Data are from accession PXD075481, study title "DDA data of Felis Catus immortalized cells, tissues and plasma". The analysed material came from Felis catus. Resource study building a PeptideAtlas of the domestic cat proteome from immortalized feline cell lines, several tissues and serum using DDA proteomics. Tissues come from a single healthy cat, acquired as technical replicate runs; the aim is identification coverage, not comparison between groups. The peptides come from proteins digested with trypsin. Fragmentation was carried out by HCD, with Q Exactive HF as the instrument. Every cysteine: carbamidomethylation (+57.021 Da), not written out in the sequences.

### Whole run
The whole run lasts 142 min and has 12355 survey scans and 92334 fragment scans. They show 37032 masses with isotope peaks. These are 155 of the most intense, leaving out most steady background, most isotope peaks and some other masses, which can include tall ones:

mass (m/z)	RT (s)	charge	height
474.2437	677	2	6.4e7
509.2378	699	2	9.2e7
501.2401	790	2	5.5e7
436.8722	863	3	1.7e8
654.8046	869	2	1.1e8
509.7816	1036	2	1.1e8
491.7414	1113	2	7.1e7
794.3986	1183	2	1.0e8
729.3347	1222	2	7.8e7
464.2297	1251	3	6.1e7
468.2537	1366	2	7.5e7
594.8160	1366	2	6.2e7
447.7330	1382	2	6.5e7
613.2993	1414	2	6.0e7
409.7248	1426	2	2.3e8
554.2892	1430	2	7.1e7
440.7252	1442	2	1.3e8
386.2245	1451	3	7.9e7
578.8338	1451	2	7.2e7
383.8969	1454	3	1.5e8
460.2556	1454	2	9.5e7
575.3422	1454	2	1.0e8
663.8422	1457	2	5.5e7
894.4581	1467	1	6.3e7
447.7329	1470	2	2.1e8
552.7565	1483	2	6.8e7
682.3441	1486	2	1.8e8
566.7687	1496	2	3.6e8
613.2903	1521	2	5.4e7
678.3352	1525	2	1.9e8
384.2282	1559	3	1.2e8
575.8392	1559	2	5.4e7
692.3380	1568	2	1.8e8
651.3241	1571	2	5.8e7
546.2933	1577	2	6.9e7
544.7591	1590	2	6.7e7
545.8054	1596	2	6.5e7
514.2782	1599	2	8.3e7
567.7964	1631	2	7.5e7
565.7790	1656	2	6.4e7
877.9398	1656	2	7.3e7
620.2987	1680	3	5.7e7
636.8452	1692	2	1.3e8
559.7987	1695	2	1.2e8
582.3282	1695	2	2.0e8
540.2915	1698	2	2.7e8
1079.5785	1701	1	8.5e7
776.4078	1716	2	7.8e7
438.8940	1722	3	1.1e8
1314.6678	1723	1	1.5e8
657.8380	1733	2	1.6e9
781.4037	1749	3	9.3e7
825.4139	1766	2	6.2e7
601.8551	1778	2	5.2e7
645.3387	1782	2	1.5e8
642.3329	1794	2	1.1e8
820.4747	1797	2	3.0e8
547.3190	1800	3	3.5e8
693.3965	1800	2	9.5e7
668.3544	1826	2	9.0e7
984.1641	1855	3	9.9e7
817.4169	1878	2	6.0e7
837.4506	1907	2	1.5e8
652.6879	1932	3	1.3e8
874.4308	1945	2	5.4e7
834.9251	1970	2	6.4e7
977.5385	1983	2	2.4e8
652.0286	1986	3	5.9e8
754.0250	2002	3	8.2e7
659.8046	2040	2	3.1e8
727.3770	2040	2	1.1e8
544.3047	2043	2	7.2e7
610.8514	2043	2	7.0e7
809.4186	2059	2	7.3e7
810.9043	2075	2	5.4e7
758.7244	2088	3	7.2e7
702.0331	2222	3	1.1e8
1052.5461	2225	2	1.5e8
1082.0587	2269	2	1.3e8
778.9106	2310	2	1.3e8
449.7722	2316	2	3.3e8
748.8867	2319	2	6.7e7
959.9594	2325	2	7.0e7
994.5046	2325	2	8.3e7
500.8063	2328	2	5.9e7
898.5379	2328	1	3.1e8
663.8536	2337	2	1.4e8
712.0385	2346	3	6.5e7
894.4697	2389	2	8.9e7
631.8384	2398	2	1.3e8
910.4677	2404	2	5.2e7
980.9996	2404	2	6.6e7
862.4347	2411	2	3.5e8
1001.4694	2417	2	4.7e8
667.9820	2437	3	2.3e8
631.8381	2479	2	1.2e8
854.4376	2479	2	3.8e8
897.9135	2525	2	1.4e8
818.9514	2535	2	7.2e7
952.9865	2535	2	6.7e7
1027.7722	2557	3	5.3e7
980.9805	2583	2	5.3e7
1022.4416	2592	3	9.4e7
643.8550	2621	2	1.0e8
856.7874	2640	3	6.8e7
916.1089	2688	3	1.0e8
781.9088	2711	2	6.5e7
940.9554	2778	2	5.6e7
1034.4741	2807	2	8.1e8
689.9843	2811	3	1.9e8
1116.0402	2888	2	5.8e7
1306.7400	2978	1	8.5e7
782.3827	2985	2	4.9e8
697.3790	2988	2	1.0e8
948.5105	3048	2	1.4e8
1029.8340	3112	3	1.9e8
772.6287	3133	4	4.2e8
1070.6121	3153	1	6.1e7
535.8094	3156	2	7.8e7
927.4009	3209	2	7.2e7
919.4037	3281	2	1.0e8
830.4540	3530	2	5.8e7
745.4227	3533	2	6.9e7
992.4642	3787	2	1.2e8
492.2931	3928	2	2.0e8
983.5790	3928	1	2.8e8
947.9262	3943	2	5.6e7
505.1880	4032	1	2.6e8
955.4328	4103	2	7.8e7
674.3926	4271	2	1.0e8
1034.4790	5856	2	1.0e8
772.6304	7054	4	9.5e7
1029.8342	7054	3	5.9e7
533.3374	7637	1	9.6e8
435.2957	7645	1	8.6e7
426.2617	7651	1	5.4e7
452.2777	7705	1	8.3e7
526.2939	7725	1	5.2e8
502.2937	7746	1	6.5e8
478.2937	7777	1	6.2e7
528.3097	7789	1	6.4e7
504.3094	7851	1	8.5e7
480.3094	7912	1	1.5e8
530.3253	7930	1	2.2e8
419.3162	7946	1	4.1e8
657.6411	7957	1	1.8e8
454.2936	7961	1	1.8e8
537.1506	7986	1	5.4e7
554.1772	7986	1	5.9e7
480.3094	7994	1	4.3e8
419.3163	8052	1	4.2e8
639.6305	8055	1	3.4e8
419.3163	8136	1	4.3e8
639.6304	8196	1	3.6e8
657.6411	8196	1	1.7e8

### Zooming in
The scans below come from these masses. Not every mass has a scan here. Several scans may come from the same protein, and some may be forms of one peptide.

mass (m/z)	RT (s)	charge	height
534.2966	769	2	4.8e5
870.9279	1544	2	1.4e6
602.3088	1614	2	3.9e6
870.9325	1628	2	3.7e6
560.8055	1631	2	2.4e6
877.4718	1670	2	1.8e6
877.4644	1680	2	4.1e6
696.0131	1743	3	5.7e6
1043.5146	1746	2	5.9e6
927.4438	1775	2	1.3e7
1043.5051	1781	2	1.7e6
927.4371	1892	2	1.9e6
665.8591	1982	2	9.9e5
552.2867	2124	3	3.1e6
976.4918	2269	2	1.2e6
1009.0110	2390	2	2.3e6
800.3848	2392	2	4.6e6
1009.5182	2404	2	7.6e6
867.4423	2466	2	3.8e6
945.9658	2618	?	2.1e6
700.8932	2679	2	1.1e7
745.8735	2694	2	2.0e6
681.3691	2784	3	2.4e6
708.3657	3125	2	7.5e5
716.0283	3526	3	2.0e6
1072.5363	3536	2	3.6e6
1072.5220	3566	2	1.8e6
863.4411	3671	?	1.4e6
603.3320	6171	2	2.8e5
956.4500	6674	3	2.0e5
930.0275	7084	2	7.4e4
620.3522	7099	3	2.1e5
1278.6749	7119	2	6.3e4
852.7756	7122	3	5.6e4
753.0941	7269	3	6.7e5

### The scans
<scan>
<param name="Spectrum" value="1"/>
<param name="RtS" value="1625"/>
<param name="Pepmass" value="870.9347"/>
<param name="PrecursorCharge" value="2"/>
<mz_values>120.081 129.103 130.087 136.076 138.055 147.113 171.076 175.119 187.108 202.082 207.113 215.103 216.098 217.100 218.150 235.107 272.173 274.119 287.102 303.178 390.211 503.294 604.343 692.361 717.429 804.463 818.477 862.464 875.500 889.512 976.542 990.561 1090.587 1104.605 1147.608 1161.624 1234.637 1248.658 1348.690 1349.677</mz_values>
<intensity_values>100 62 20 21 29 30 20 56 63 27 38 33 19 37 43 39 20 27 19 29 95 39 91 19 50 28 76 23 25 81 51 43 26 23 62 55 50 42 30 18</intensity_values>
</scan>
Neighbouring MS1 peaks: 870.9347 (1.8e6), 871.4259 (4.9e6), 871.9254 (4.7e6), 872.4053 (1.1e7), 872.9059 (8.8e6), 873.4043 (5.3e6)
Fragment ions:
y1 +R: 175.12
y3 +GA: 303.18
y4 +S: 390.21
y5 +I: 503.29
y8 +TLS: 804.46
y9 +A: 875.50
y10 +T: 976.54
y11 +N: 1090.59
y12 +G: 1147.61
y13 +S: 1234.64
y14 +N: 1348.69
b2 +FS: 235.11
b2-18: 217.10
b3-18: 274.12
a2: 207.11
int NS: 202.08
int TN: 216.10
F immonium: 120.08
Potential peptides:
1. FSGTNSGNTATLSISGAR (confidence 99%)

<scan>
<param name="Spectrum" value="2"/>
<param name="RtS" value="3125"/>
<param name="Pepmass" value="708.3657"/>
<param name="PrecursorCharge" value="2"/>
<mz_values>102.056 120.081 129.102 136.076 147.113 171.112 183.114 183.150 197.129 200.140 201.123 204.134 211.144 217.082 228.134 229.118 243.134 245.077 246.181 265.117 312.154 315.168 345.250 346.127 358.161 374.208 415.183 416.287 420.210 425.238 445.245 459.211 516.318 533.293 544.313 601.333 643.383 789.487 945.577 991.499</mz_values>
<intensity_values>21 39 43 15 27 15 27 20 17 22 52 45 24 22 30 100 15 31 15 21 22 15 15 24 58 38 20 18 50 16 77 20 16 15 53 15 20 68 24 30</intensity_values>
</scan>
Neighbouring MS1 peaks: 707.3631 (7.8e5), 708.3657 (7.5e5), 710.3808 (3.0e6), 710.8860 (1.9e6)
Fragment ions:
y1 +K: 147.11
y2 +G: 204.13
y4 +SE: 420.21
y5 +I: 533.29
y9: 991.50
b3 +(pyro)-QSI: 312.15
b4 +I: 425.24
y1-18: 129.10
y3-18: 315.17
E immonium: 102.06
Potential peptides:
1. (pyro)-QSIISEELISEGK (confidence 99%)
Apparently also in the isolation window: LDELGVPLYAVVK/2 at m/z 708.41, with b2 229.12, y2 246.18, y3 345.25, b3 358.16, y4 416.29, y7 789.49, y9 945.58

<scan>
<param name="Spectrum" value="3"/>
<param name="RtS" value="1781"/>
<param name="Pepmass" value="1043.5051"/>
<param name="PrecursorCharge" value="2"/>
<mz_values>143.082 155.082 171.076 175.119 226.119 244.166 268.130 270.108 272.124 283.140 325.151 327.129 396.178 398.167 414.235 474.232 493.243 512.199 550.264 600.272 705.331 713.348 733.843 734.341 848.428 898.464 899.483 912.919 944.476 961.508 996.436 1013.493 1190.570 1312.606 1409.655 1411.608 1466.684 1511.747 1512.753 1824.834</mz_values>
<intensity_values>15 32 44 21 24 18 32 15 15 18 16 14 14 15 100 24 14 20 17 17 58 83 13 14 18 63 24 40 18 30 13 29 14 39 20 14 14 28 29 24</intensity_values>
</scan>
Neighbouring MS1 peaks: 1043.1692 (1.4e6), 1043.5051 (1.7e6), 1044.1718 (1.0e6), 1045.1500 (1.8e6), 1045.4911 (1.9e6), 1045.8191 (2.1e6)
Fragment ions:
y1 +R: 175.12
y11: 1190.57
Potential peptides:
1. AQGAAQGAIQGAVVDTQDTER (confidence 60%)
2. GPSLSCFHWPRGVQACAR (confidence 5%)
Another sequence also explains some of the peaks.

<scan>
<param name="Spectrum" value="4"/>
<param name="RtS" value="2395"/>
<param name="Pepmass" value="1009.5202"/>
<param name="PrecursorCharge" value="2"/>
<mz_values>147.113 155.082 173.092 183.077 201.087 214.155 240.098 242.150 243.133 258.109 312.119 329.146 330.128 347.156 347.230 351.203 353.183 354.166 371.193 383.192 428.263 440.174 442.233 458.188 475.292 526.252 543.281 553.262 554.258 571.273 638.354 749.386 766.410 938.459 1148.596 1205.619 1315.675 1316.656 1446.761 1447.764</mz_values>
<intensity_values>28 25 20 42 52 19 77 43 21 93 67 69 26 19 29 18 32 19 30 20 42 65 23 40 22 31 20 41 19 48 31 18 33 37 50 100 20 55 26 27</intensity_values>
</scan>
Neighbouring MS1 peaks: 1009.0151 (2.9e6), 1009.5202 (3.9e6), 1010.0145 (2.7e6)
Fragment ions:
y1 +K: 147.11
y3 +TV: 347.23
y4 +Q: 475.29
y5 +Y: 638.35
y6 +Q: 766.41
y8 +GD: 938.46
y10 +PL: 1148.60
y11 +G: 1205.62
y13 +LQ: 1446.76
b2 +EA: 201.09
b3 +E: 330.13
b4 +Q: 458.19
b5 +L: 571.27
y6-17: 749.39
y12-18: 1315.68
y12-17: 1316.66
b2-18: 183.08
b3-18: 312.12
b4-18: 440.17
b5-18: 553.26
a2: 173.09
a5: 543.28
int GP: 155.08
int QL-28: 214.16
int EQ-18: 240.10
int QL: 242.15
int EQ: 258.11
int AEQ: 329.15
int EQL-18: 353.18
int EQL: 371.19
int PLGD: 383.19
int AEQL: 442.23
y13 iso1: 1447.76
Potential peptides:
1. EAEQLLQGPLGDQYQTVK isolated at M+1 (confidence 99%)

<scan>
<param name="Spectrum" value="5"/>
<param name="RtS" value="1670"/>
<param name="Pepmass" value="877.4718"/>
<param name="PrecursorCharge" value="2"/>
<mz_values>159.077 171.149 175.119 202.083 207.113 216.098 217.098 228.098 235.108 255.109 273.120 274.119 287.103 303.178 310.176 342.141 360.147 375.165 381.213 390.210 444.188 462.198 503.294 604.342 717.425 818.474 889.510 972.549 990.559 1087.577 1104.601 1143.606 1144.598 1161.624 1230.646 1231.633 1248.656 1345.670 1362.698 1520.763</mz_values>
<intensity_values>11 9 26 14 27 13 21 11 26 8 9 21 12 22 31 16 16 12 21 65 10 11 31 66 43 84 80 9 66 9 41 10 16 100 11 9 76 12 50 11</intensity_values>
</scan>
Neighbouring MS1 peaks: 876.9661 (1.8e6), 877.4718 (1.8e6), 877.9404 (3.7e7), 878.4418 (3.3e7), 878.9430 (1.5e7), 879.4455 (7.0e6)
Fragment ions:
y1 +R: 175.12
y3 +GA: 303.18
y4 +S: 390.21
y5 +I: 503.29
y6 +T: 604.34
y7 +L: 717.43
y8 +T: 818.47
y9 +A: 889.51
y10 +T: 990.56
b2 +FS: 235.11
y10-18: 972.55
b2-18: 217.10
b3-18: 274.12
b4-18: 375.17
a2: 207.11
int GT: 159.08
int NS: 202.08
int TN: 216.10
int GTN-18: 255.11
int GTN: 273.12
Potential peptides:
1. FSGTNSGITATLTISGAR (confidence 99%)

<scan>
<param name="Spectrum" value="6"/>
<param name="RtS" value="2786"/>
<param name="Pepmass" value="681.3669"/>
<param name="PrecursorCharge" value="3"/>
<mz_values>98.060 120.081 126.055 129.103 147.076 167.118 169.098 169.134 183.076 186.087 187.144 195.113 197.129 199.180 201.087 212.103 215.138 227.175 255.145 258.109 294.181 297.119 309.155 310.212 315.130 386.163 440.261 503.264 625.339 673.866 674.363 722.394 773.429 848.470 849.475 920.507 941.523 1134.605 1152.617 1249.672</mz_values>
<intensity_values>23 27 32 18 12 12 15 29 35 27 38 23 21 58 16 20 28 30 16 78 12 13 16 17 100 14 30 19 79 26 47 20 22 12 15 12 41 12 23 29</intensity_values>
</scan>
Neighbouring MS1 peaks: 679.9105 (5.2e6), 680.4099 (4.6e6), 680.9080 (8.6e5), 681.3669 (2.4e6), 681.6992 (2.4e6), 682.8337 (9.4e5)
Fragment ions:
b12: 1152.62
b13 +P: 1249.67
b13^2+: 625.34
b14^2+ +P: 673.87
b15^2+ +P: 722.39
y2-17: 255.15
b12-18: 1134.61
Potential peptides:
1. ARPPGPDAPPVPPPPAAGQPR (confidence 60%)

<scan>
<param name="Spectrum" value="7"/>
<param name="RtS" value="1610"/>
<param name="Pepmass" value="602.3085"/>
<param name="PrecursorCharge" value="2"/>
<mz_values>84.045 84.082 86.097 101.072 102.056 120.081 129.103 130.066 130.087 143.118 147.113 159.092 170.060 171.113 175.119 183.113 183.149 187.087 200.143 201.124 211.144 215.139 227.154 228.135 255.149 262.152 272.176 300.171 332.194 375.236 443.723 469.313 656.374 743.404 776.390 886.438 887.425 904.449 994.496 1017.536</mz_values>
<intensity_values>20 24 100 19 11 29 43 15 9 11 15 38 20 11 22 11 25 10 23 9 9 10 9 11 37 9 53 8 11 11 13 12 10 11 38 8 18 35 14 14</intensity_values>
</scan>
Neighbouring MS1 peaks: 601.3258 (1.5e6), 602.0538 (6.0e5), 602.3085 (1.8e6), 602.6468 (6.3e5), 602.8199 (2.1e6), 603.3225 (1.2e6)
Fragment ions:
y1 +R: 175.12
y2 +S: 262.15
y3 +L: 375.24
y7: 776.39
y8 +Q: 904.45
y9 +L: 1017.54
b2 +WL: 300.17
y8-18: 886.44
y8-17: 887.43
y8-18^2+: 443.72
a2: 272.18
int LS-18: 183.11
int LS: 201.12
E-18 immonium: 84.05
L/I immonium: 86.10
Q immonium: 101.07
E immonium: 102.06
W immonium: 159.09
Potential peptides:
1. WLQGSQELSR (confidence 99%)

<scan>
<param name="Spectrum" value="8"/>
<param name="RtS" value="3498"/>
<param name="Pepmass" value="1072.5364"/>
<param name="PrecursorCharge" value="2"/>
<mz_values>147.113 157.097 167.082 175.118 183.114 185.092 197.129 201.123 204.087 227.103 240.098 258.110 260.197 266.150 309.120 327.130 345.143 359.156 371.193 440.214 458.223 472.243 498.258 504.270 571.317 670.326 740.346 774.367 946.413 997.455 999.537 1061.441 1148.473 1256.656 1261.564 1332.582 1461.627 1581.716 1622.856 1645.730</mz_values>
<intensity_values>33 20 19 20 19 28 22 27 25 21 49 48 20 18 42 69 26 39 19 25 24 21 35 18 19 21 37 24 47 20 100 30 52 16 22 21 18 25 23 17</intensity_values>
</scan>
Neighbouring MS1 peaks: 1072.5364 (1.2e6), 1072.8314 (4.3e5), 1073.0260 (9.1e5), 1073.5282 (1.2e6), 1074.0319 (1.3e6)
Fragment ions:
y1 +K: 147.11
y2 +I: 260.20
y4 +ED: 504.27
y9: 999.54
y12 +GSI: 1256.66
b2 +EQ: 258.11
b3 +S: 345.14
b4 +L: 458.22
y16-64: 1622.86
b2-18: 240.10
b3-18: 327.13
b4-18: 440.21
Potential peptides:
1. EQSLPSVM(ox)GSIPEGVLEDIK (confidence 90%)

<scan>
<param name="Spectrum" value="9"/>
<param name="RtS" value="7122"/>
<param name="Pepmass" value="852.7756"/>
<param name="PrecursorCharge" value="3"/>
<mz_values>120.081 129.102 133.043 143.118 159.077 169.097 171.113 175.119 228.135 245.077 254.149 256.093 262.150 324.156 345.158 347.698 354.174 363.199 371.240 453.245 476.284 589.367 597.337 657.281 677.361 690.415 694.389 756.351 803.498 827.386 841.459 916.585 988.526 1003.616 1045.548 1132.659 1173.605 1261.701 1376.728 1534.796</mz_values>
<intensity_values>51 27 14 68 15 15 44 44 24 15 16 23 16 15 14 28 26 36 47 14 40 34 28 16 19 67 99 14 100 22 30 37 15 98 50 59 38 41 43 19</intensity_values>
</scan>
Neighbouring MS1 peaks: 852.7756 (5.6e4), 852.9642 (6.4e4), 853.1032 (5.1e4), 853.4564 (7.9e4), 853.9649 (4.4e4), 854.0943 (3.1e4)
Fragment ions:
y1 +R: 175.12
y3 +PV: 371.24
y5 +PE: 597.34
y6 +P: 694.39
y6^2+: 347.70
y7 +F: 841.46
y8 +F: 988.53
y9 +G: 1045.55
y10 +Q: 1173.61
b7: 657.28
b8 +V: 756.35
b9 +A: 827.39
y6-17: 677.36
int PPE: 324.16
int IAC: 345.16
int PAGQV: 453.25
F immonium: 120.08
C(cam) immonium: 133.04
Potential peptides:
1. TSDPAGQVAIACLVQGFFPPEPVR (confidence 90%)
Apparently also in the isolation window: GLGTDEESILTLLTSR/2 at m/z 852.95, with b2 171.11, b3 228.14, y2 262.15, y3 363.20, y4 476.28, y5 589.37, y6 690.42, y7 803.50, y8 916.59, y9 1003.62, y10 1132.66, y11 1261.70, y12 1376.73, y14 1534.80

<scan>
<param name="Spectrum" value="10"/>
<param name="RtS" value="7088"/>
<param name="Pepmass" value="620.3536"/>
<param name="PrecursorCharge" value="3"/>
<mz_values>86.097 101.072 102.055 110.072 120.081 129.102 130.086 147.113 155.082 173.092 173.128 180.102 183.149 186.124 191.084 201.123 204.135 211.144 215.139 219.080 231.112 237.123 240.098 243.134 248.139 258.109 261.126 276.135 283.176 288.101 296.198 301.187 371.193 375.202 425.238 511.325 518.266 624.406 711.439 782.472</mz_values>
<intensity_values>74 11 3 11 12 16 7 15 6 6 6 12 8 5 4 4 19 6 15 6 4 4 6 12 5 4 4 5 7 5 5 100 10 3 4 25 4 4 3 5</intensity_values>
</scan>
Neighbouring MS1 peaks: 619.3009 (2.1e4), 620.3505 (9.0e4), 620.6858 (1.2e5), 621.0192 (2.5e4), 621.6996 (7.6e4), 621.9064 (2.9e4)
Fragment ions:
y1 +K: 147.11
y2 +G: 204.14
y3 +P: 301.19
y5 +PL: 511.33
y6 +I: 624.41
y7 +S: 711.44
y8 +A: 782.47
b2 +LE: 243.13
b3 +Q: 371.19
b4 +F: 518.27
y1-18: 129.10
y1-17: 130.09
y2-18: 186.12
y3-18: 283.18
a2: 215.14
int PG: 155.08
int SI-28: 173.13
int IP-28: 183.15
int M(ox)A-28: 191.08
int SI: 201.12
int IP: 211.14
int M(ox)A: 219.08
int EQ-18: 240.10
int QF-28: 248.14
int EQ: 258.11
int LM(ox): 261.13
int QF: 276.14
int QFV: 375.20
L/I immonium: 86.10
Q immonium: 101.07
E immonium: 102.06
F immonium: 120.08
Potential peptides:
1. LEQFVSILM(ox)ASIPLPGK (confidence 99%)

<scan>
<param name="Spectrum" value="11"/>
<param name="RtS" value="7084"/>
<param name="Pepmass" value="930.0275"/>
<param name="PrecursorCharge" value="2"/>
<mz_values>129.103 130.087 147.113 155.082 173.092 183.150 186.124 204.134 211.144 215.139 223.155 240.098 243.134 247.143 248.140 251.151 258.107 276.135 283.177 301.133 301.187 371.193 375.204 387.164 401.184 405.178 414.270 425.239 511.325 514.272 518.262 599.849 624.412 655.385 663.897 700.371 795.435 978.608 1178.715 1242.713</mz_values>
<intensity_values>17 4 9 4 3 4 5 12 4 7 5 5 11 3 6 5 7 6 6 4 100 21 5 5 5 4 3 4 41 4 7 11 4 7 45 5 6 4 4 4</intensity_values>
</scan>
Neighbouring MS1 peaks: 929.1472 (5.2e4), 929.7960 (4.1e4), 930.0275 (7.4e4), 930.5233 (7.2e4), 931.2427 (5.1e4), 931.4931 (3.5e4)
Same neutral mass as scan 10, in a different charge state and at about the same time. Recurring here: scan 10's b2, b3, b4, y1, y2, y3, y5 and y6.
Fragment ions:
y1 +K: 147.11
y2 +G: 204.13
y3 +P: 301.19
y4 +L: 414.27
y5 +P: 511.33
y6 +I: 624.41
y12: 1242.71
b2 +LE: 243.13
b3 +Q: 371.19
b4 +F: 518.26
y1-18: 129.10
y1-17: 130.09
y2-18: 186.12
y3-18: 283.18
y12-64: 1178.72
a2: 215.14
int PG: 155.08
int IP-28: 183.15
int IP: 211.14
int EQ-18: 240.10
int FV: 247.14
int QF-28: 248.14
int EQ: 258.11
int QF: 276.14
int QFV: 375.20
int EQF-18: 387.16
int EQF: 405.18
Potential peptides:
1. LEQFVSILM(ox)ASIPLPGK (confidence 99%)

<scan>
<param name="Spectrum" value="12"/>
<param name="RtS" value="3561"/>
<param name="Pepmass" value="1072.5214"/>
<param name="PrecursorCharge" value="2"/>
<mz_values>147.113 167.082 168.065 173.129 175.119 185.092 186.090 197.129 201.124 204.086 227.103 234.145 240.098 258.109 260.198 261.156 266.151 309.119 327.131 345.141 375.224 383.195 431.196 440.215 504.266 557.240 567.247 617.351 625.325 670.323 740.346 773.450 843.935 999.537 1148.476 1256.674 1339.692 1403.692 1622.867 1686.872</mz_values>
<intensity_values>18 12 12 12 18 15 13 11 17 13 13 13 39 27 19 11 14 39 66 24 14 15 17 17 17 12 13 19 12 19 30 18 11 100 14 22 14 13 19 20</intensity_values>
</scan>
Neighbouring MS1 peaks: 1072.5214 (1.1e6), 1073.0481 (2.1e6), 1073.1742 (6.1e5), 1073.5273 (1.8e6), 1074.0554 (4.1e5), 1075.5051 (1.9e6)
Same precursor as scan 8. Recurring here: scan 8's b2, b3, y1, y2, y4, y9 and y12.
Fragment ions:
y1 +K: 147.11
y2 +I: 260.20
y3 +D: 375.22
y4 +E: 504.27
y5 +L: 617.35
y9: 999.54
y12 +GSI: 1256.67
y16: 1686.87
y16^2+: 843.94
b2 +EQ: 258.11
b3 +S: 345.14
y16-64: 1622.87
b2-18: 240.10
b3-18: 327.13
b4-18: 440.22
int PS-18: 167.08
int SL-28: 173.13
int PS: 185.09
int SL: 201.12
int PE: 227.10
int PEGV: 383.20
int PSVM(ox): 431.20
Potential peptides:
1. EQSLPSVM(ox)GSIPEGVLEDIK (confidence 90%)

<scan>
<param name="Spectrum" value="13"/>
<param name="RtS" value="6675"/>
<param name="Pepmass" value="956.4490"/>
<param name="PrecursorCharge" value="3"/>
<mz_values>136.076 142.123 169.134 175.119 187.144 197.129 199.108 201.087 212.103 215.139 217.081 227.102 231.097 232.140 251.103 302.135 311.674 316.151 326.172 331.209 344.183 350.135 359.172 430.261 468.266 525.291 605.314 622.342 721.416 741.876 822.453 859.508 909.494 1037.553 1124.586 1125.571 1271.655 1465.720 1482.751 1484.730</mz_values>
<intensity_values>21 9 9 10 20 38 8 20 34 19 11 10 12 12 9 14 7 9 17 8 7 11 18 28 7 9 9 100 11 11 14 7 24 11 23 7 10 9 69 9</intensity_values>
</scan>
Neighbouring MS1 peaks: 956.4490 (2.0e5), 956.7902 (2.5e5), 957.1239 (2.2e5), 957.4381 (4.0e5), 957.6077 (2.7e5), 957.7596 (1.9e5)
Fragment ions:
y1 +R: 175.12
y2 +G: 232.14
y3 +V: 331.21
y4 +H: 468.27
y5 +G: 525.29
y6 +P: 622.34
y6^2+: 311.67
y7 +V: 721.42
y8 +T: 822.45
y9 +S: 909.49
y10 +Q: 1037.55
y11 +S: 1124.59
y12 +F: 1271.66
y14 +PN: 1482.75
y14^2+: 741.88
b2 +LT: 215.14
b3 +E: 344.18
y6-17: 605.31
y14-17: 1465.72
b2-18: 197.13
b3-18: 326.17
a2: 187.14
int EA: 201.09
int PN: 212.10
int ES: 217.08
int TE: 231.10
int YS: 251.10
int TEA: 302.14
int SFD: 350.14
int PNF: 359.17
Y immonium: 136.08
Potential peptides:
1. LTEAESFDYSEIPNFSQSTVPGHVGR (confidence 99%)

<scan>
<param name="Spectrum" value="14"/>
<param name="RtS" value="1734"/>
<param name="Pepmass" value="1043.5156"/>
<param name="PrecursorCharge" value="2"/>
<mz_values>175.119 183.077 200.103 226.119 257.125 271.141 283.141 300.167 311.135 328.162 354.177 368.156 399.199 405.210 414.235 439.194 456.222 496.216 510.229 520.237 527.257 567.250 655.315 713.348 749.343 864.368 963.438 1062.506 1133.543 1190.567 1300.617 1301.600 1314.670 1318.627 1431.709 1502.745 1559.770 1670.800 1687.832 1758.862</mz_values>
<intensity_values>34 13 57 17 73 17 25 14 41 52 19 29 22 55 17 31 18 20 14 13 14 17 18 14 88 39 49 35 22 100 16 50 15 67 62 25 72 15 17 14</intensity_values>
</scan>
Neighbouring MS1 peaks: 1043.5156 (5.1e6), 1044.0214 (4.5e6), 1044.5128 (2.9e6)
Fragment ions:
y1 +R: 175.12
y3 +TE: 405.21
y4 +D: 520.24
y6 +TQ: 749.34
y7 +D: 864.37
y8 +V: 963.44
y9 +V: 1062.51
y10 +A: 1133.54
y11 +G: 1190.57
y12 +Q: 1318.63
y13 +I: 1431.71
y14 +A: 1502.75
y15 +G: 1559.77
y16 +Q: 1687.83
y17 +A: 1758.86
b2 +AQ: 200.10
b3 +G: 257.13
b4 +A: 328.16
b5 +A: 399.20
b6 +Q: 527.26
b8 +GA: 655.32
y12-18: 1300.62
y12-17: 1301.60
y16-17: 1670.80
b2-17: 183.08
b4-17: 311.14
b6-17: 510.23
b7-17: 567.25
a4: 300.17
int AAQ: 271.14
Potential peptides:
1. AQGAAQGAIQGAVVDTQDTER (confidence 99%)

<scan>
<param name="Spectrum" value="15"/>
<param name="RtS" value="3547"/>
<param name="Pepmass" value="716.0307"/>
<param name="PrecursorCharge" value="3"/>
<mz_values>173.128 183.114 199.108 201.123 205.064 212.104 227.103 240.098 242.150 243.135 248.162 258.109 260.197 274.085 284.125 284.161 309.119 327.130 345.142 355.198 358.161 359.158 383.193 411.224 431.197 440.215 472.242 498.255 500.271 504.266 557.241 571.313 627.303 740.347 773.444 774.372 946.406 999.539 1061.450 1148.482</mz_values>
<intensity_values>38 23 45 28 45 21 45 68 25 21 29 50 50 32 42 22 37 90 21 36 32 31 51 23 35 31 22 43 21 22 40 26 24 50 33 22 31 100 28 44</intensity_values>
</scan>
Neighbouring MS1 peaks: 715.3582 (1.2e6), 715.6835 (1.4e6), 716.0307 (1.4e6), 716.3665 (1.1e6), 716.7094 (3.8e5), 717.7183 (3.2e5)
Fragment ions:
y2 +IK: 260.20
y4 +ED: 504.27
y7 +GVL: 773.44
y9 +PE: 999.54
y9^2+: 500.27
b2 +EQ: 258.11
b3 +S: 345.14
b2-18: 240.10
b3-18: 327.13
b4-18: 440.22
int PEG: 284.13
int PSV: 284.16
int GSIP: 355.20
int LED: 358.16
int PEGV: 383.19
int PSVM(ox): 431.20
Potential peptides:
1. EQSLPSVM(ox)GSIPEGVLEDIK isolated at M+2 (confidence 60%)
2. EQSLP(ox)SVMGSIPEGVLEDIK isolated at M+2 (confidence 30%)
The fragments leave the site open.

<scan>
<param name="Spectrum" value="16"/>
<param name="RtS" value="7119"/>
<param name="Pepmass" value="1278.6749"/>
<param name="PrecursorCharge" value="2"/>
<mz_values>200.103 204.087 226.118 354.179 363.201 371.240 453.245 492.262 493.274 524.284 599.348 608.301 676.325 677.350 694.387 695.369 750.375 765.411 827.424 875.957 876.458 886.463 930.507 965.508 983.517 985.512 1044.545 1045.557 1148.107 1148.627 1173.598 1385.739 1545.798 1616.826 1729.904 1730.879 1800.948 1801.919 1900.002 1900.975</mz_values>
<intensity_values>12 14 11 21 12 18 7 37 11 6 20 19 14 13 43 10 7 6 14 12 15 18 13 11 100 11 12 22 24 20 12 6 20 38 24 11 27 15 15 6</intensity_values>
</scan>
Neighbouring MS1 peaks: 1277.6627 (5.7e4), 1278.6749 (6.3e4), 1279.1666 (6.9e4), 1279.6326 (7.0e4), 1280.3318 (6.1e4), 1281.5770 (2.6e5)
The same neutral mass as scan 9, in a different charge state and at about the same time. The peaks in common include scan 9's y3, y6, y9 and y10.
Fragment ions:
y3 +PVR: 371.24
y6 +PPE: 694.39
y9 +GFF: 1045.56
y10 +Q: 1173.60
y12 +LV: 1385.74
y13 +C: 1545.80
y14 +A: 1616.83
y15 +I: 1729.90
y16 +A: 1800.95
y17 +V: 1900.00
y6-17: 677.35
int PAG: 226.12
int PAGQ: 354.18
int PAGQV: 453.25
int PAGQVA: 524.28
Potential peptides:
1. TSDPAGQVAIACLVQGFFPPEPVR (confidence 90%)

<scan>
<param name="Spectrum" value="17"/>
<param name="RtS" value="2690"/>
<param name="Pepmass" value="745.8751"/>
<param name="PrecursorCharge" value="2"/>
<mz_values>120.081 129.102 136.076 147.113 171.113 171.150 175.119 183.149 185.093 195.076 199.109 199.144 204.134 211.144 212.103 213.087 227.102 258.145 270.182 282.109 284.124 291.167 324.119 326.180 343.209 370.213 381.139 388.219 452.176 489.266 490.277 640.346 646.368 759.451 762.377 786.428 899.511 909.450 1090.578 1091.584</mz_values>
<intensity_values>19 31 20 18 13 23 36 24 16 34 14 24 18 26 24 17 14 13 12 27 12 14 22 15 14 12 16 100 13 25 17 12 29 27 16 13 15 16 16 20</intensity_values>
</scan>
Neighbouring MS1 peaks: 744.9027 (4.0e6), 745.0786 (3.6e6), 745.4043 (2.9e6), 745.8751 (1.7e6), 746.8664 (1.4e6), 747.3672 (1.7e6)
Fragment ions:
y1 +K: 147.11
y2 +G: 204.13
y3 +S: 291.17
y4 +P: 388.22
y5 +T: 489.27
y7 +SW: 762.38
y8 +F: 909.45
b2 +NP: 212.10
y1-18: 129.10
y4-18: 370.21
b2-17: 195.08
b3-17: 324.12
b4-17: 381.14
b5-17: 452.18
int TP-28: 171.11
int PS: 185.09
int TP: 199.11
int PE: 227.10
int PEG: 284.12
F immonium: 120.08
Potential peptides:
1. NPEGALFSWTPSGK (confidence 99%)

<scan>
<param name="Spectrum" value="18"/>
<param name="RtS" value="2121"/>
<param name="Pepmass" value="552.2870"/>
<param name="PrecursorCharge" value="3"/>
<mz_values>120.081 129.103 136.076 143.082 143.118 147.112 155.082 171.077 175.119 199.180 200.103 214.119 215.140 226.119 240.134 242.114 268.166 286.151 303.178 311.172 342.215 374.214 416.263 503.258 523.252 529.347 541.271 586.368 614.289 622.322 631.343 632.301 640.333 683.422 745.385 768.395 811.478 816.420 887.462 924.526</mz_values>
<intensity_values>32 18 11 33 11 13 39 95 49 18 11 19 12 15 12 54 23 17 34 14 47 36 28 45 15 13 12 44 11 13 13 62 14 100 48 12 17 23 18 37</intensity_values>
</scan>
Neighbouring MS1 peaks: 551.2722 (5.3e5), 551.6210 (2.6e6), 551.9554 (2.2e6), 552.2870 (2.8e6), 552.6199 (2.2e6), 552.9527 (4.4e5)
Fragment ions:
y1 +R: 175.12
y2 +Q: 303.18
y3 +A: 374.21
y4 +E: 503.26
y5 +E: 632.30
y6 +L: 745.39
y7 +A: 816.42
y8 +A: 887.46
b2 +(pyro)-QK: 240.13
b3 +A: 311.17
b5 +ET: 541.27
b6 +V: 640.33
b7 +Q: 768.40
y2-17: 286.15
y5-18: 614.29
b5-18: 523.25
b6-18: 622.32
Potential peptides:
1. (pyro)-QKAETVQAALEEAQR (confidence 99%)

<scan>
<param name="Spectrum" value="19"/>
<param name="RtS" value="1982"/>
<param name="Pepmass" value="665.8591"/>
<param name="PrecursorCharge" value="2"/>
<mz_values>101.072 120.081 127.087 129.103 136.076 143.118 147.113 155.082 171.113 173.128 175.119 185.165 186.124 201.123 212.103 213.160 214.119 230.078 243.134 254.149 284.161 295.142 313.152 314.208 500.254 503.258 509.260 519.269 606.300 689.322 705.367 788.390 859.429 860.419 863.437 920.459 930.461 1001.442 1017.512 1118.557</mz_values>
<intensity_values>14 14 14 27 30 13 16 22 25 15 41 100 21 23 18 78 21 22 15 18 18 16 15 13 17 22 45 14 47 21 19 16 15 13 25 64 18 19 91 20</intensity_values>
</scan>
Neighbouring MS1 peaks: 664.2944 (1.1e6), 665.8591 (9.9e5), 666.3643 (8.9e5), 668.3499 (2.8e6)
Fragment ions:
y1 +R: 175.12
y4 +WTG: 519.27
y5 +S: 606.30
y6 +V: 705.37
y8 +GT: 863.44
y9 +G: 920.46
y10 +P: 1017.51
y10^2+: 509.26
y11 +T: 1118.56
b2 +LV: 213.16
b3 +T: 314.21
y10-18^2+: 500.25
a2: 185.17
int PG-28: 127.09
int PG: 155.08
int VT-28: 173.13
int VT: 201.12
int PGG: 212.10
int TPGG: 313.15
Potential peptides:
1. LVTPGGTVSWTGR (confidence 99%)

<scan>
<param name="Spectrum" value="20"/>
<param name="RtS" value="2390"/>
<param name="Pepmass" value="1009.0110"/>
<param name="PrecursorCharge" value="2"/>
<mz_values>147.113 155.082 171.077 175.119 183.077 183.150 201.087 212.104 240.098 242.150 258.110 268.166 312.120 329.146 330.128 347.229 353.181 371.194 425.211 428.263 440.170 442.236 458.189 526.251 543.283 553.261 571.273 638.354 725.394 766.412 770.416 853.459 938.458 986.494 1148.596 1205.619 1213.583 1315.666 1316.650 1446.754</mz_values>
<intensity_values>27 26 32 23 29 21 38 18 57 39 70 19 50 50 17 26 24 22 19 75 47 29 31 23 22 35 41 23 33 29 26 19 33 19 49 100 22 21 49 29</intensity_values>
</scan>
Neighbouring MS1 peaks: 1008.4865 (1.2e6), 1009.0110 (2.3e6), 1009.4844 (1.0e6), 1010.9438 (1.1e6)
Fragment ions:
y1 +K: 147.11
y3 +TV: 347.23
y5 +YQ: 638.35
y6 +Q: 766.41
y8 +GD: 938.46
y10 +PL: 1148.60
y11 +G: 1205.62
y13 +LQ: 1446.75
b2 +EA: 201.09
b3 +E: 330.13
b4 +Q: 458.19
b5 +L: 571.27
y12-18: 1315.67
y12-17: 1316.65
b2-18: 183.08
b3-18: 312.12
b5-18: 553.26
int GP: 155.08
int EQ-18: 240.10
int QL: 242.15
int EQ: 258.11
int GPL: 268.17
int AEQ: 329.15
int EQL-18: 353.18
int EQL: 371.19
Potential peptides:
1. EAEQLLQGPLGDQYQTVK (confidence 99%)

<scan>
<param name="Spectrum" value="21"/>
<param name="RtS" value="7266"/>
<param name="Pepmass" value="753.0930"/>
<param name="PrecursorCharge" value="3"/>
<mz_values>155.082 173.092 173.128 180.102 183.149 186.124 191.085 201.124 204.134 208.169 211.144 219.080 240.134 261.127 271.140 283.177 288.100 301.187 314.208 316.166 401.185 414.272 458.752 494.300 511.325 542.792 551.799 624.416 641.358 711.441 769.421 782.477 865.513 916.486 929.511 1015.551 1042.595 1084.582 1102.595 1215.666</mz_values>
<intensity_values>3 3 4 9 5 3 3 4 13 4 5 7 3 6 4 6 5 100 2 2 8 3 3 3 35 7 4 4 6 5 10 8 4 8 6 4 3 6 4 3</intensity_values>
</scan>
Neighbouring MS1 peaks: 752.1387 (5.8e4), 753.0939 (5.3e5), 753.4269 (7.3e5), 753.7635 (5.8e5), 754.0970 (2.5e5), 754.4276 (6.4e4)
Against scan 11, this peptide measures about 398.22 Da heavier. Recurring here: that scan's y2, y3, y4, y5 and y6. Moved by the same mass: scan 11's b2 to 641.36 (b6 here), b3 to 769.42 (b7 here), b4 to 916.49 (b8 here).
Fragment ions:
y2 +GK: 204.13
y3 +P: 301.19
y4 +L: 414.27
y5 +P: 511.33
y6 +I: 624.42
y7 +S: 711.44
y8 +A: 782.48
y9 +M(ox): 929.51
y10 +L: 1042.60
b3 +AAQ: 271.14
b6 +KLE: 641.36
b7 +Q: 769.42
b8 +F: 916.49
b8^2+: 458.75
b9 +V: 1015.55
b10 +S: 1102.60
b10^2+: 551.80
b11 +I: 1215.67
y2-18: 186.12
y3-18: 283.18
y9-64: 865.51
b10-18: 1084.58
b10-18^2+: 542.79
int PG: 155.08
int SI-28: 173.13
int IP-28: 183.15
int M(ox)A-28: 191.09
int SI: 201.12
int IP: 211.14
int M(ox)A: 219.08
int LM(ox): 261.13
int SIL: 314.21
Potential peptides:
1. AAQKLEQFVSILM(ox)ASIPLPGK (confidence 99%)

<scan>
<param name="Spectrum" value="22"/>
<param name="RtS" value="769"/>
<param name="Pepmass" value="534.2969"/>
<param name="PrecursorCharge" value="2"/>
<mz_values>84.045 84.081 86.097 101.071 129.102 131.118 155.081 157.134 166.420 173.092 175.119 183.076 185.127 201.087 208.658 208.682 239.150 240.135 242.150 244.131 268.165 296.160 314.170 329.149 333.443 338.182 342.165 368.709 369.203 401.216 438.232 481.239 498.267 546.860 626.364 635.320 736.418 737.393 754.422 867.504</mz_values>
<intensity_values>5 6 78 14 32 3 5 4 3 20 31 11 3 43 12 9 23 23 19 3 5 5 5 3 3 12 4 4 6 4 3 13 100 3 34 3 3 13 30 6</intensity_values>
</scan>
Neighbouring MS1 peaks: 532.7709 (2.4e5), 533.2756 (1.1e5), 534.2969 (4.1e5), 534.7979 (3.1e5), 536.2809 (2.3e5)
Fragment ions:
y1 +R: 175.12
y3 +PE: 401.22
y4 +P: 498.27
y5 +K: 626.36
y6 +Q: 754.42
y7 +I: 867.50
b2 +EA: 201.09
b3 +I: 314.17
y4-17: 481.24
y6-18: 736.42
y6-17: 737.39
y6-18^2+: 368.71
y6-17^2+: 369.20
b2-18: 183.08
b3-18: 296.16
b8-18^2+: 438.23
a2: 173.09
int AI-28: 157.13
int AI: 185.13
int IQ: 242.15
E-18 immonium: 84.05
K-17 immonium: 84.08
L/I immonium: 86.10
Q immonium: 101.07
Potential peptides:
1. EAIQKPPER (confidence 99%)

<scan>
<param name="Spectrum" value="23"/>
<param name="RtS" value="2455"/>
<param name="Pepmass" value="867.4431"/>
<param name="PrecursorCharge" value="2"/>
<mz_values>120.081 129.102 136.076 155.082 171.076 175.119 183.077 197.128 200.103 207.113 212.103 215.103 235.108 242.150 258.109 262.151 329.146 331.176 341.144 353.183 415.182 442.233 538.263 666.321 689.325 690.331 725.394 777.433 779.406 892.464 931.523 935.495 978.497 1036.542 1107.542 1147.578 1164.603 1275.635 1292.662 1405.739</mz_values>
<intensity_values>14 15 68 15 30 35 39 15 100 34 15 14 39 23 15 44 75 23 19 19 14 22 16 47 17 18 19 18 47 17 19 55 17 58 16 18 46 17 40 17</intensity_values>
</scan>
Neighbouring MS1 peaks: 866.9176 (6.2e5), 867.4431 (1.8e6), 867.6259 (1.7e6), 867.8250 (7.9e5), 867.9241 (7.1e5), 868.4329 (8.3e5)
Fragment ions:
y1 +R: 175.12
y2 +S: 262.15
y4 +FE: 538.26
y6 +GA: 666.32
y7 +L: 779.41
y9 +GV: 935.50
y10 +T: 1036.54
y11 +Q: 1164.60
y12 +Q: 1292.66
y13 +L: 1405.74
b2 +AQ: 200.10
b3 +E: 329.15
b4 +L: 442.23
y11-17: 1147.58
y12-17: 1275.64
b2-17: 183.08
int LQ: 242.15
int QE: 258.11
F immonium: 120.08
Potential peptides:
1. AQELQQTGVLGAFESR (confidence 99%)

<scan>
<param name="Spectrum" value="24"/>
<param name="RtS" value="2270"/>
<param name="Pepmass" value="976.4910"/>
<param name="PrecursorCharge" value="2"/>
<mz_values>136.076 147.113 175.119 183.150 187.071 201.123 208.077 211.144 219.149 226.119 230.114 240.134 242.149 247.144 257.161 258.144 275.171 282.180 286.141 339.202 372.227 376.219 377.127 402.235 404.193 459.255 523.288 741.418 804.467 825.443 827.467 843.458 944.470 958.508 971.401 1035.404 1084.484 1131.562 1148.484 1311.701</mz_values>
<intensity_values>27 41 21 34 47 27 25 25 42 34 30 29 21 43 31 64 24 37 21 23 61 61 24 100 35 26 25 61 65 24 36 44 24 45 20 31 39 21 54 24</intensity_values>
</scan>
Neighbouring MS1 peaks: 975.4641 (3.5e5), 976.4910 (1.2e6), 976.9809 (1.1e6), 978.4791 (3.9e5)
Fragment ions:
y1 +K: 147.11
y2 +Q: 275.17
y3 +T: 376.22
y4 +F: 523.29
y7 +PLA: 804.47
y12: 1311.70
b9: 1035.40
b10 +L: 1148.48
y2-18: 257.16
y2-17: 258.14
b3-18: 377.13
b9-64: 971.40
b10-64: 1084.48
p-64^2+: 944.47
int ALP: 282.18
Potential peptides:
1. FSCM(ox)VGHEALPLAFTQK (confidence 90%)

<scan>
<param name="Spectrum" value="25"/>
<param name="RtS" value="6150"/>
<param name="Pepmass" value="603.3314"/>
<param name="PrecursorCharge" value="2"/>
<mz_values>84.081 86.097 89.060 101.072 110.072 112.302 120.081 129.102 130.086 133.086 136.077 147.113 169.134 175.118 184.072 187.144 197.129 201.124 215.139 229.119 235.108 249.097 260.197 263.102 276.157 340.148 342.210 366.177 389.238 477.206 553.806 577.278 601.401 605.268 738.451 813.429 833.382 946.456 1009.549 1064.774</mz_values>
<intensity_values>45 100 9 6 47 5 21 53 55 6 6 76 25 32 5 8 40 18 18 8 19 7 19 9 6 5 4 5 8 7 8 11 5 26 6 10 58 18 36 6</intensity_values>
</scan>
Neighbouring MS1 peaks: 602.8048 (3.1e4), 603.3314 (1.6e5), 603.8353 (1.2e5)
Fragment ions:
y1 +K: 147.11
y2 +L: 260.20
y6: 738.45
b3 +(pyro)-QLD: 340.15
b5 +QH: 605.27
b7 +LD: 833.38
b8 +L: 946.46
y1-18: 129.10
y1-17: 130.09
a2: 197.13
a5: 577.28
int LD-28: 201.12
int LD: 229.12
int HLD: 366.18
K-17 immonium: 84.08
L/I immonium: 86.10
Q immonium: 101.07
H immonium: 110.07
Potential peptides:
1. (pyro)-QLDQHLDLLK (confidence 90%)

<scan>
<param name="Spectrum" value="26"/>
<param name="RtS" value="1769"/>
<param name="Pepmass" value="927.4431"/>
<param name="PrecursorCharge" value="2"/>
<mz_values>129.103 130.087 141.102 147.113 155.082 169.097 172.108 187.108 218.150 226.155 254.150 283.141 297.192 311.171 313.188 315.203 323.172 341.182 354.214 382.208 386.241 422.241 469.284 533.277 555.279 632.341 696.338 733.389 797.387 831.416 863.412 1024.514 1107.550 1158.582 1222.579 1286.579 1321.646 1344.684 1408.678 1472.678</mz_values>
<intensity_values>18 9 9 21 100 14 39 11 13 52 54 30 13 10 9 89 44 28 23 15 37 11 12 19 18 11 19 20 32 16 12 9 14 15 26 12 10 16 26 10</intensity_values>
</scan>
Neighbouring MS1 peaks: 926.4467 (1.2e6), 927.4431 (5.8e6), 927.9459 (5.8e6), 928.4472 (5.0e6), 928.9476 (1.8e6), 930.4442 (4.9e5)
Fragment ions:
y1 +K: 147.11
y2 +A: 218.15
y3 +P: 315.20
y4 +A: 386.24
y5 +M(ox): 533.28
y6 +Y: 696.34
y7 +T: 797.39
y9 +NI: 1024.51
y11 +DM(ox): 1286.58
y13 +SV: 1472.68
y16^2+ +PGV: 863.41
b4: 283.14
b5 +V: 382.21
y1-18: 129.10
y1-17: 130.09
y3-18: 297.19
y6-64: 632.34
y7-64: 733.39
y10-64: 1107.55
y11-64: 1222.58
y12-64: 1321.65
y13-64: 1408.68
y16-64^2+: 831.42
a5: 354.21
int PGV: 254.15
int PGVS: 341.18
int PGVSVD: 555.28
Potential peptides:
1. GAPGVSVDM(ox)NITYM(ox)APAK (confidence 99%)

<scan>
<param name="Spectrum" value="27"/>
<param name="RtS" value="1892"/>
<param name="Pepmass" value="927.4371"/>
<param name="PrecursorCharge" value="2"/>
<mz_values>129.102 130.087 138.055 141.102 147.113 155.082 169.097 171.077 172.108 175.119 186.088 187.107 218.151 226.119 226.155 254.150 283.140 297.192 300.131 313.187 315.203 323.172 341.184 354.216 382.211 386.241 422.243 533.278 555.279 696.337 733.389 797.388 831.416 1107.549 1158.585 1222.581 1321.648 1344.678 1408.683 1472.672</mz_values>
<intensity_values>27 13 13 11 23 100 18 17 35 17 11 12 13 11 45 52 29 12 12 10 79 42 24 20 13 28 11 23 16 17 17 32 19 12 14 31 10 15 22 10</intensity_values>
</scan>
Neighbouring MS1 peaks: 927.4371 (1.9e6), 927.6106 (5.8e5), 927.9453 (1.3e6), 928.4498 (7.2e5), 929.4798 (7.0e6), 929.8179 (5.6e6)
The same precursor as scan 26, but 2 min later. Shared peaks include scan 26's y1, y2, y3, y4, y5, y6, y7 and y13.
Fragment ions:
y1 +K: 147.11
y2 +A: 218.15
y3 +P: 315.20
y4 +A: 386.24
y5 +M(ox): 533.28
y6 +Y: 696.34
y7 +T: 797.39
y13: 1472.67
b3 +GAP: 226.12
b4 +G: 283.14
b5 +V: 382.21
y1-18: 129.10
y1-17: 130.09
y3-18: 297.19
y7-64: 733.39
y10-64: 1107.55
y11-64: 1222.58
y12-64: 1321.65
y13-64: 1408.68
a5: 354.22
int PGV: 254.15
int PGVS: 341.18
int PGVSVD: 555.28
Potential peptides:
1. GAPGVSVDM(ox)NITYM(ox)APAK (confidence 98%)

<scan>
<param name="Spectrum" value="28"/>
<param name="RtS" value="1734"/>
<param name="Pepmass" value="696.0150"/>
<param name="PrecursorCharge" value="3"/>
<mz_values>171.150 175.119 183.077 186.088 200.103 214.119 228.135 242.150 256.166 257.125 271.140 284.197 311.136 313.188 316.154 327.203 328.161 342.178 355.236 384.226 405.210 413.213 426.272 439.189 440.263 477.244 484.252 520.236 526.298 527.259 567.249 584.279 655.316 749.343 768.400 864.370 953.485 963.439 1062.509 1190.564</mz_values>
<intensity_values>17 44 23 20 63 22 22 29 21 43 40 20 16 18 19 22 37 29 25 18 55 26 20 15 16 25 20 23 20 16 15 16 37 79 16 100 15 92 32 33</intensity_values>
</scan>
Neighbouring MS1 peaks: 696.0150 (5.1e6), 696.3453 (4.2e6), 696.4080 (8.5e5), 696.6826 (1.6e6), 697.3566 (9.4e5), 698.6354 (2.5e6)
The same neutral mass as scan 14, in a different charge state and at about the same time. Shared peaks include scan 14's y1, y3, y4, y6, y7, y8, y9 and y11.
Fragment ions:
y1 +R: 175.12
y3 +TE: 405.21
y4 +D: 520.24
y6 +TQ: 749.34
y7 +D: 864.37
y8 +V: 963.44
y9 +V: 1062.51
y11 +GA: 1190.56
b2 +AQ: 200.10
b3 +G: 257.13
b4 +A: 328.16
b6 +AQ: 527.26
b7 +G: 584.28
b8 +A: 655.32
b9 +I: 768.40
b11 +QG: 953.49
b2-17: 183.08
b4-17: 311.14
b7-17: 567.25
int QG: 186.09
int GAV: 228.14
int IQ: 242.15
int AAQ: 271.14
int AIQ: 313.19
int GAVV: 327.20
Potential peptides:
1. AQGAAQGAIQGAVVDTQDTER (confidence 99%)

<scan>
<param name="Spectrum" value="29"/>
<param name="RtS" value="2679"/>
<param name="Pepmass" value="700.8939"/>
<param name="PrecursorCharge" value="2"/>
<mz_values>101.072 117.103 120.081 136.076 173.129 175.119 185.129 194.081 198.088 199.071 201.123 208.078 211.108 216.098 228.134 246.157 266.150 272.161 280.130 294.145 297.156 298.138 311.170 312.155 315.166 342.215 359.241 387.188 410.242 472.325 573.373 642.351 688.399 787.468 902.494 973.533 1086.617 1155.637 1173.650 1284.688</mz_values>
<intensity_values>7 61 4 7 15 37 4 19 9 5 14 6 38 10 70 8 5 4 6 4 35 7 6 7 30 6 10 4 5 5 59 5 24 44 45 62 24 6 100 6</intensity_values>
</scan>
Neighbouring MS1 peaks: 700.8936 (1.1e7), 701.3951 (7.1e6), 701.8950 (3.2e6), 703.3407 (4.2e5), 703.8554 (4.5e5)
Fragment ions:
y1 +R: 175.12
y2 +A: 246.16
y3 +L: 359.24
y4 +I: 472.33
y5 +T: 573.37
y6 +D: 688.40
y7 +V: 787.47
y8 +D: 902.49
y9 +A: 973.53
y10 +L: 1086.62
y11 +S: 1173.65
b2 +VQ: 228.13
b3 +S: 315.17
b11: 1155.64
y3-17: 342.22
y12-17: 1284.69
y12-18^2+: 642.35
b2-17: 211.11
b3-18: 297.16
b3-17: 298.14
b4-18: 410.24
int SL-28: 173.13
int LA: 185.13
int QS-18: 198.09
int SL: 201.12
int QS: 216.10
int SLA: 272.16
int SLAD: 387.19
Q immonium: 101.07
Potential peptides:
1. VQSLADVDTILAR (confidence 99%)

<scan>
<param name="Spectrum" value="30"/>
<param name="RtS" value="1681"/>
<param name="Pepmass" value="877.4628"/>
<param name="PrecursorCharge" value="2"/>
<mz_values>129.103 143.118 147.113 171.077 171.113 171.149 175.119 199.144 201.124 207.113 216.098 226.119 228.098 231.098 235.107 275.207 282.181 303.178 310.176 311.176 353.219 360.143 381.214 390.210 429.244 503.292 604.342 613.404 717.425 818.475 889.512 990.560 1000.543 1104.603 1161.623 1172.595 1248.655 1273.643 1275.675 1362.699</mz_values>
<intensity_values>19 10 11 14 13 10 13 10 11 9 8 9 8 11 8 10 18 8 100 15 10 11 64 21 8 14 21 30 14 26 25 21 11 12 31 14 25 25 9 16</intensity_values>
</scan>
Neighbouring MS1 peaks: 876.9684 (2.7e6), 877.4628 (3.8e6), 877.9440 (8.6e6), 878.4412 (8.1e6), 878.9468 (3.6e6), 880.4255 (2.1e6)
Same precursor as scan 5 and at about the same time. The peaks in common include that scan's y3, y4, y5, y6, y7, y8, y9 and y10.
Fragment ions:
y1 +R: 175.12
y3 +GA: 303.18
y4 +S: 390.21
y5 +I: 503.29
y6 +T: 604.34
y7 +L: 717.43
y8 +T: 818.48
y9 +A: 889.51
y10 +T: 990.56
b2 +FS: 235.11
a2: 207.11
int SGA: 216.10
Potential peptides:
1. FSGTNSGITATLTISGAR (confidence 99%)

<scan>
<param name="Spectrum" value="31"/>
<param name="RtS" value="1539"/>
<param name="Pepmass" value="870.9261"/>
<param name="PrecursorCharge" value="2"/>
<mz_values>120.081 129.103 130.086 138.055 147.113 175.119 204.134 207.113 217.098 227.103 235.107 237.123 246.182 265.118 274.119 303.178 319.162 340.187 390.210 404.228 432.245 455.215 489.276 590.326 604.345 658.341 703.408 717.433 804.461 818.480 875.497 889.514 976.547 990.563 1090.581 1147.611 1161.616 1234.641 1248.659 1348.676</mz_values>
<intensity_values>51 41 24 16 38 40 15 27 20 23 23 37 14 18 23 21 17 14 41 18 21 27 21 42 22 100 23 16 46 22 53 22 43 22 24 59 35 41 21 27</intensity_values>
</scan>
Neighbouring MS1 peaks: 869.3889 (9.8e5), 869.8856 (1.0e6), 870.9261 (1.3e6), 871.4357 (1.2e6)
The same precursor as scan 1. The peaks in common include scan 1's y4, y8, y9, y10, y11, y12, y13 and y14.
Fragment ions:
y1 +R: 175.12
y3 +GA: 303.18
y4 +S: 390.21
y6 +SI: 590.33
y7 +L: 703.41
y8 +T: 804.46
y9 +A: 875.50
y10 +T: 976.55
y11 +N: 1090.58
y12 +G: 1147.61
y13 +S: 1234.64
y14 +N: 1348.68
b2 +FS: 235.11
b2-18: 217.10
b3-18: 274.12
a2: 207.11
F immonium: 120.08
Potential peptides:
1. FSGTNSGNTATLSISGAR (confidence 99%)

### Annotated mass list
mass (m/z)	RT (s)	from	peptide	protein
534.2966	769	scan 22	EAIQKPPER	IgA constant region (A0A291NGS8)
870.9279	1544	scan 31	FSGTNSGNTATLSISGAR	a variant or close relative of Ig lambda variable (A0A291NHB0)
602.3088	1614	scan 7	WLQGSQELSR	IgA constant region (A0A291NGS8)
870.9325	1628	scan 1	FSGTNSGNTATLSISGAR	a variant or close relative of Ig lambda variable (A0A291NHB0)
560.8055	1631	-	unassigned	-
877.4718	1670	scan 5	FSGTNSGITATLTISGAR	a variant or close relative of Ig lambda variable (A0A291NHB0)
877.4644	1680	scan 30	FSGTNSGITATLTISGAR	a variant or close relative of Ig lambda variable (A0A291NHB0)
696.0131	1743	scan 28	AQGAAQGAIQGAVVDTQDTER	LAMB2
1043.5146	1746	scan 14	AQGAAQGAIQGAVVDTQDTER	LAMB2
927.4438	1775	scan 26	GAPGVSVDM(ox)NITYM(ox)APAK	ACOT13
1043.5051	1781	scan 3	AQGAAQGAIQGAVVDTQDTER (uncertain)	LAMB2, if the peptide is right
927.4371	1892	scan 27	GAPGVSVDM(ox)NITYM(ox)APAK	ACOT13
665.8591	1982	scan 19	LVTPGGTVSWTGR	LAMB2
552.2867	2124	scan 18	(pyro)-QKAETVQAALEEAQR	LAMB2
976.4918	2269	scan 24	FSCM(ox)VGHEALPLAFTQK	IgA constant region (A0A291NGS8)
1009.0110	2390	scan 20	EAEQLLQGPLGDQYQTVK	LAMB2
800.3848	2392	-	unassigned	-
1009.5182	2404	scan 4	EAEQLLQGPLGDQYQTVK isolated at M+1	LAMB2
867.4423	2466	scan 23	AQELQQTGVLGAFESR	LAMB2
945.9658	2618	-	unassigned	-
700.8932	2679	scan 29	VQSLADVDTILAR	LAMB2
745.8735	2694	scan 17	NPEGALFSWTPSGK	IgA constant region (A0A291NGS8)
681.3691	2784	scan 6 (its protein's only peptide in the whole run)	ARPPGPDAPPVPPPPAAGQPR (uncertain)	STK32C, if the peptide is right (rests on one peptide)
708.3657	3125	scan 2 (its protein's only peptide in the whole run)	(pyro)-QSIISEELISEGK	NUDT5 (rests on one peptide)
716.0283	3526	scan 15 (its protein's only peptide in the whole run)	EQSLPSVM(ox)GSIPEGVLEDIK isolated at M+2 (site uncertain)	ACTR10 (rests on one peptide)
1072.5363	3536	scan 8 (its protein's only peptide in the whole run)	EQSLPSVM(ox)GSIPEGVLEDIK	ACTR10 (rests on one peptide)
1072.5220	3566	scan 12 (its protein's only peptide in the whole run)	EQSLPSVM(ox)GSIPEGVLEDIK	ACTR10 (rests on one peptide)
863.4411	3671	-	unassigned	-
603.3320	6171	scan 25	(pyro)-QLDQHLDLLK	LAMB2
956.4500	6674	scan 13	LTEAESFDYSEIPNFSQSTVPGHVGR	PNP
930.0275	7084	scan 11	LEQFVSILM(ox)ASIPLPGK	PNP
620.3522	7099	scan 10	LEQFVSILM(ox)ASIPLPGK	PNP
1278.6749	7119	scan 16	TSDPAGQVAIACLVQGFFPPEPVR	IgA constant region (A0A291NGS8)
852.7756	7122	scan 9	TSDPAGQVAIACLVQGFFPPEPVR	IgA constant region (A0A291NGS8)
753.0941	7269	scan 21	AAQKLEQFVSILM(ox)ASIPLPGK	PNP

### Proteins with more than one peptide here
- Scans 1, 5, 30 and 31: 2 peptides of Ig lambda variable (A0A291NHB0) or of its close relatives.
- Scans 4, 14, 18, 19, 20, 23, 25, 28 and 29: 7 peptides of Laminin subunit beta 2 (LAMB2, A0ABI8ASV9). These scans cover residues 588-600, 1218-1233, 1316-1325, 1566-1578, 1605-1640 and 1700-1717 of its 1801 residues. Scan 3 may belong here too.
- Scans 7, 9, 16, 17, 22 and 24: 5 peptides of IgA constant region (A0A291NGS8). These scans cover residues 44-67, 173-186, 188-196, 284-293 and 331-347 of its 373 residues.
- Scans 10, 11, 13 and 21: 3 peptides of Purine nucleoside phosphorylase (PNP, A0ABI7XWD4). These scans cover residues 56-81 and 281-301 of its 303 residues.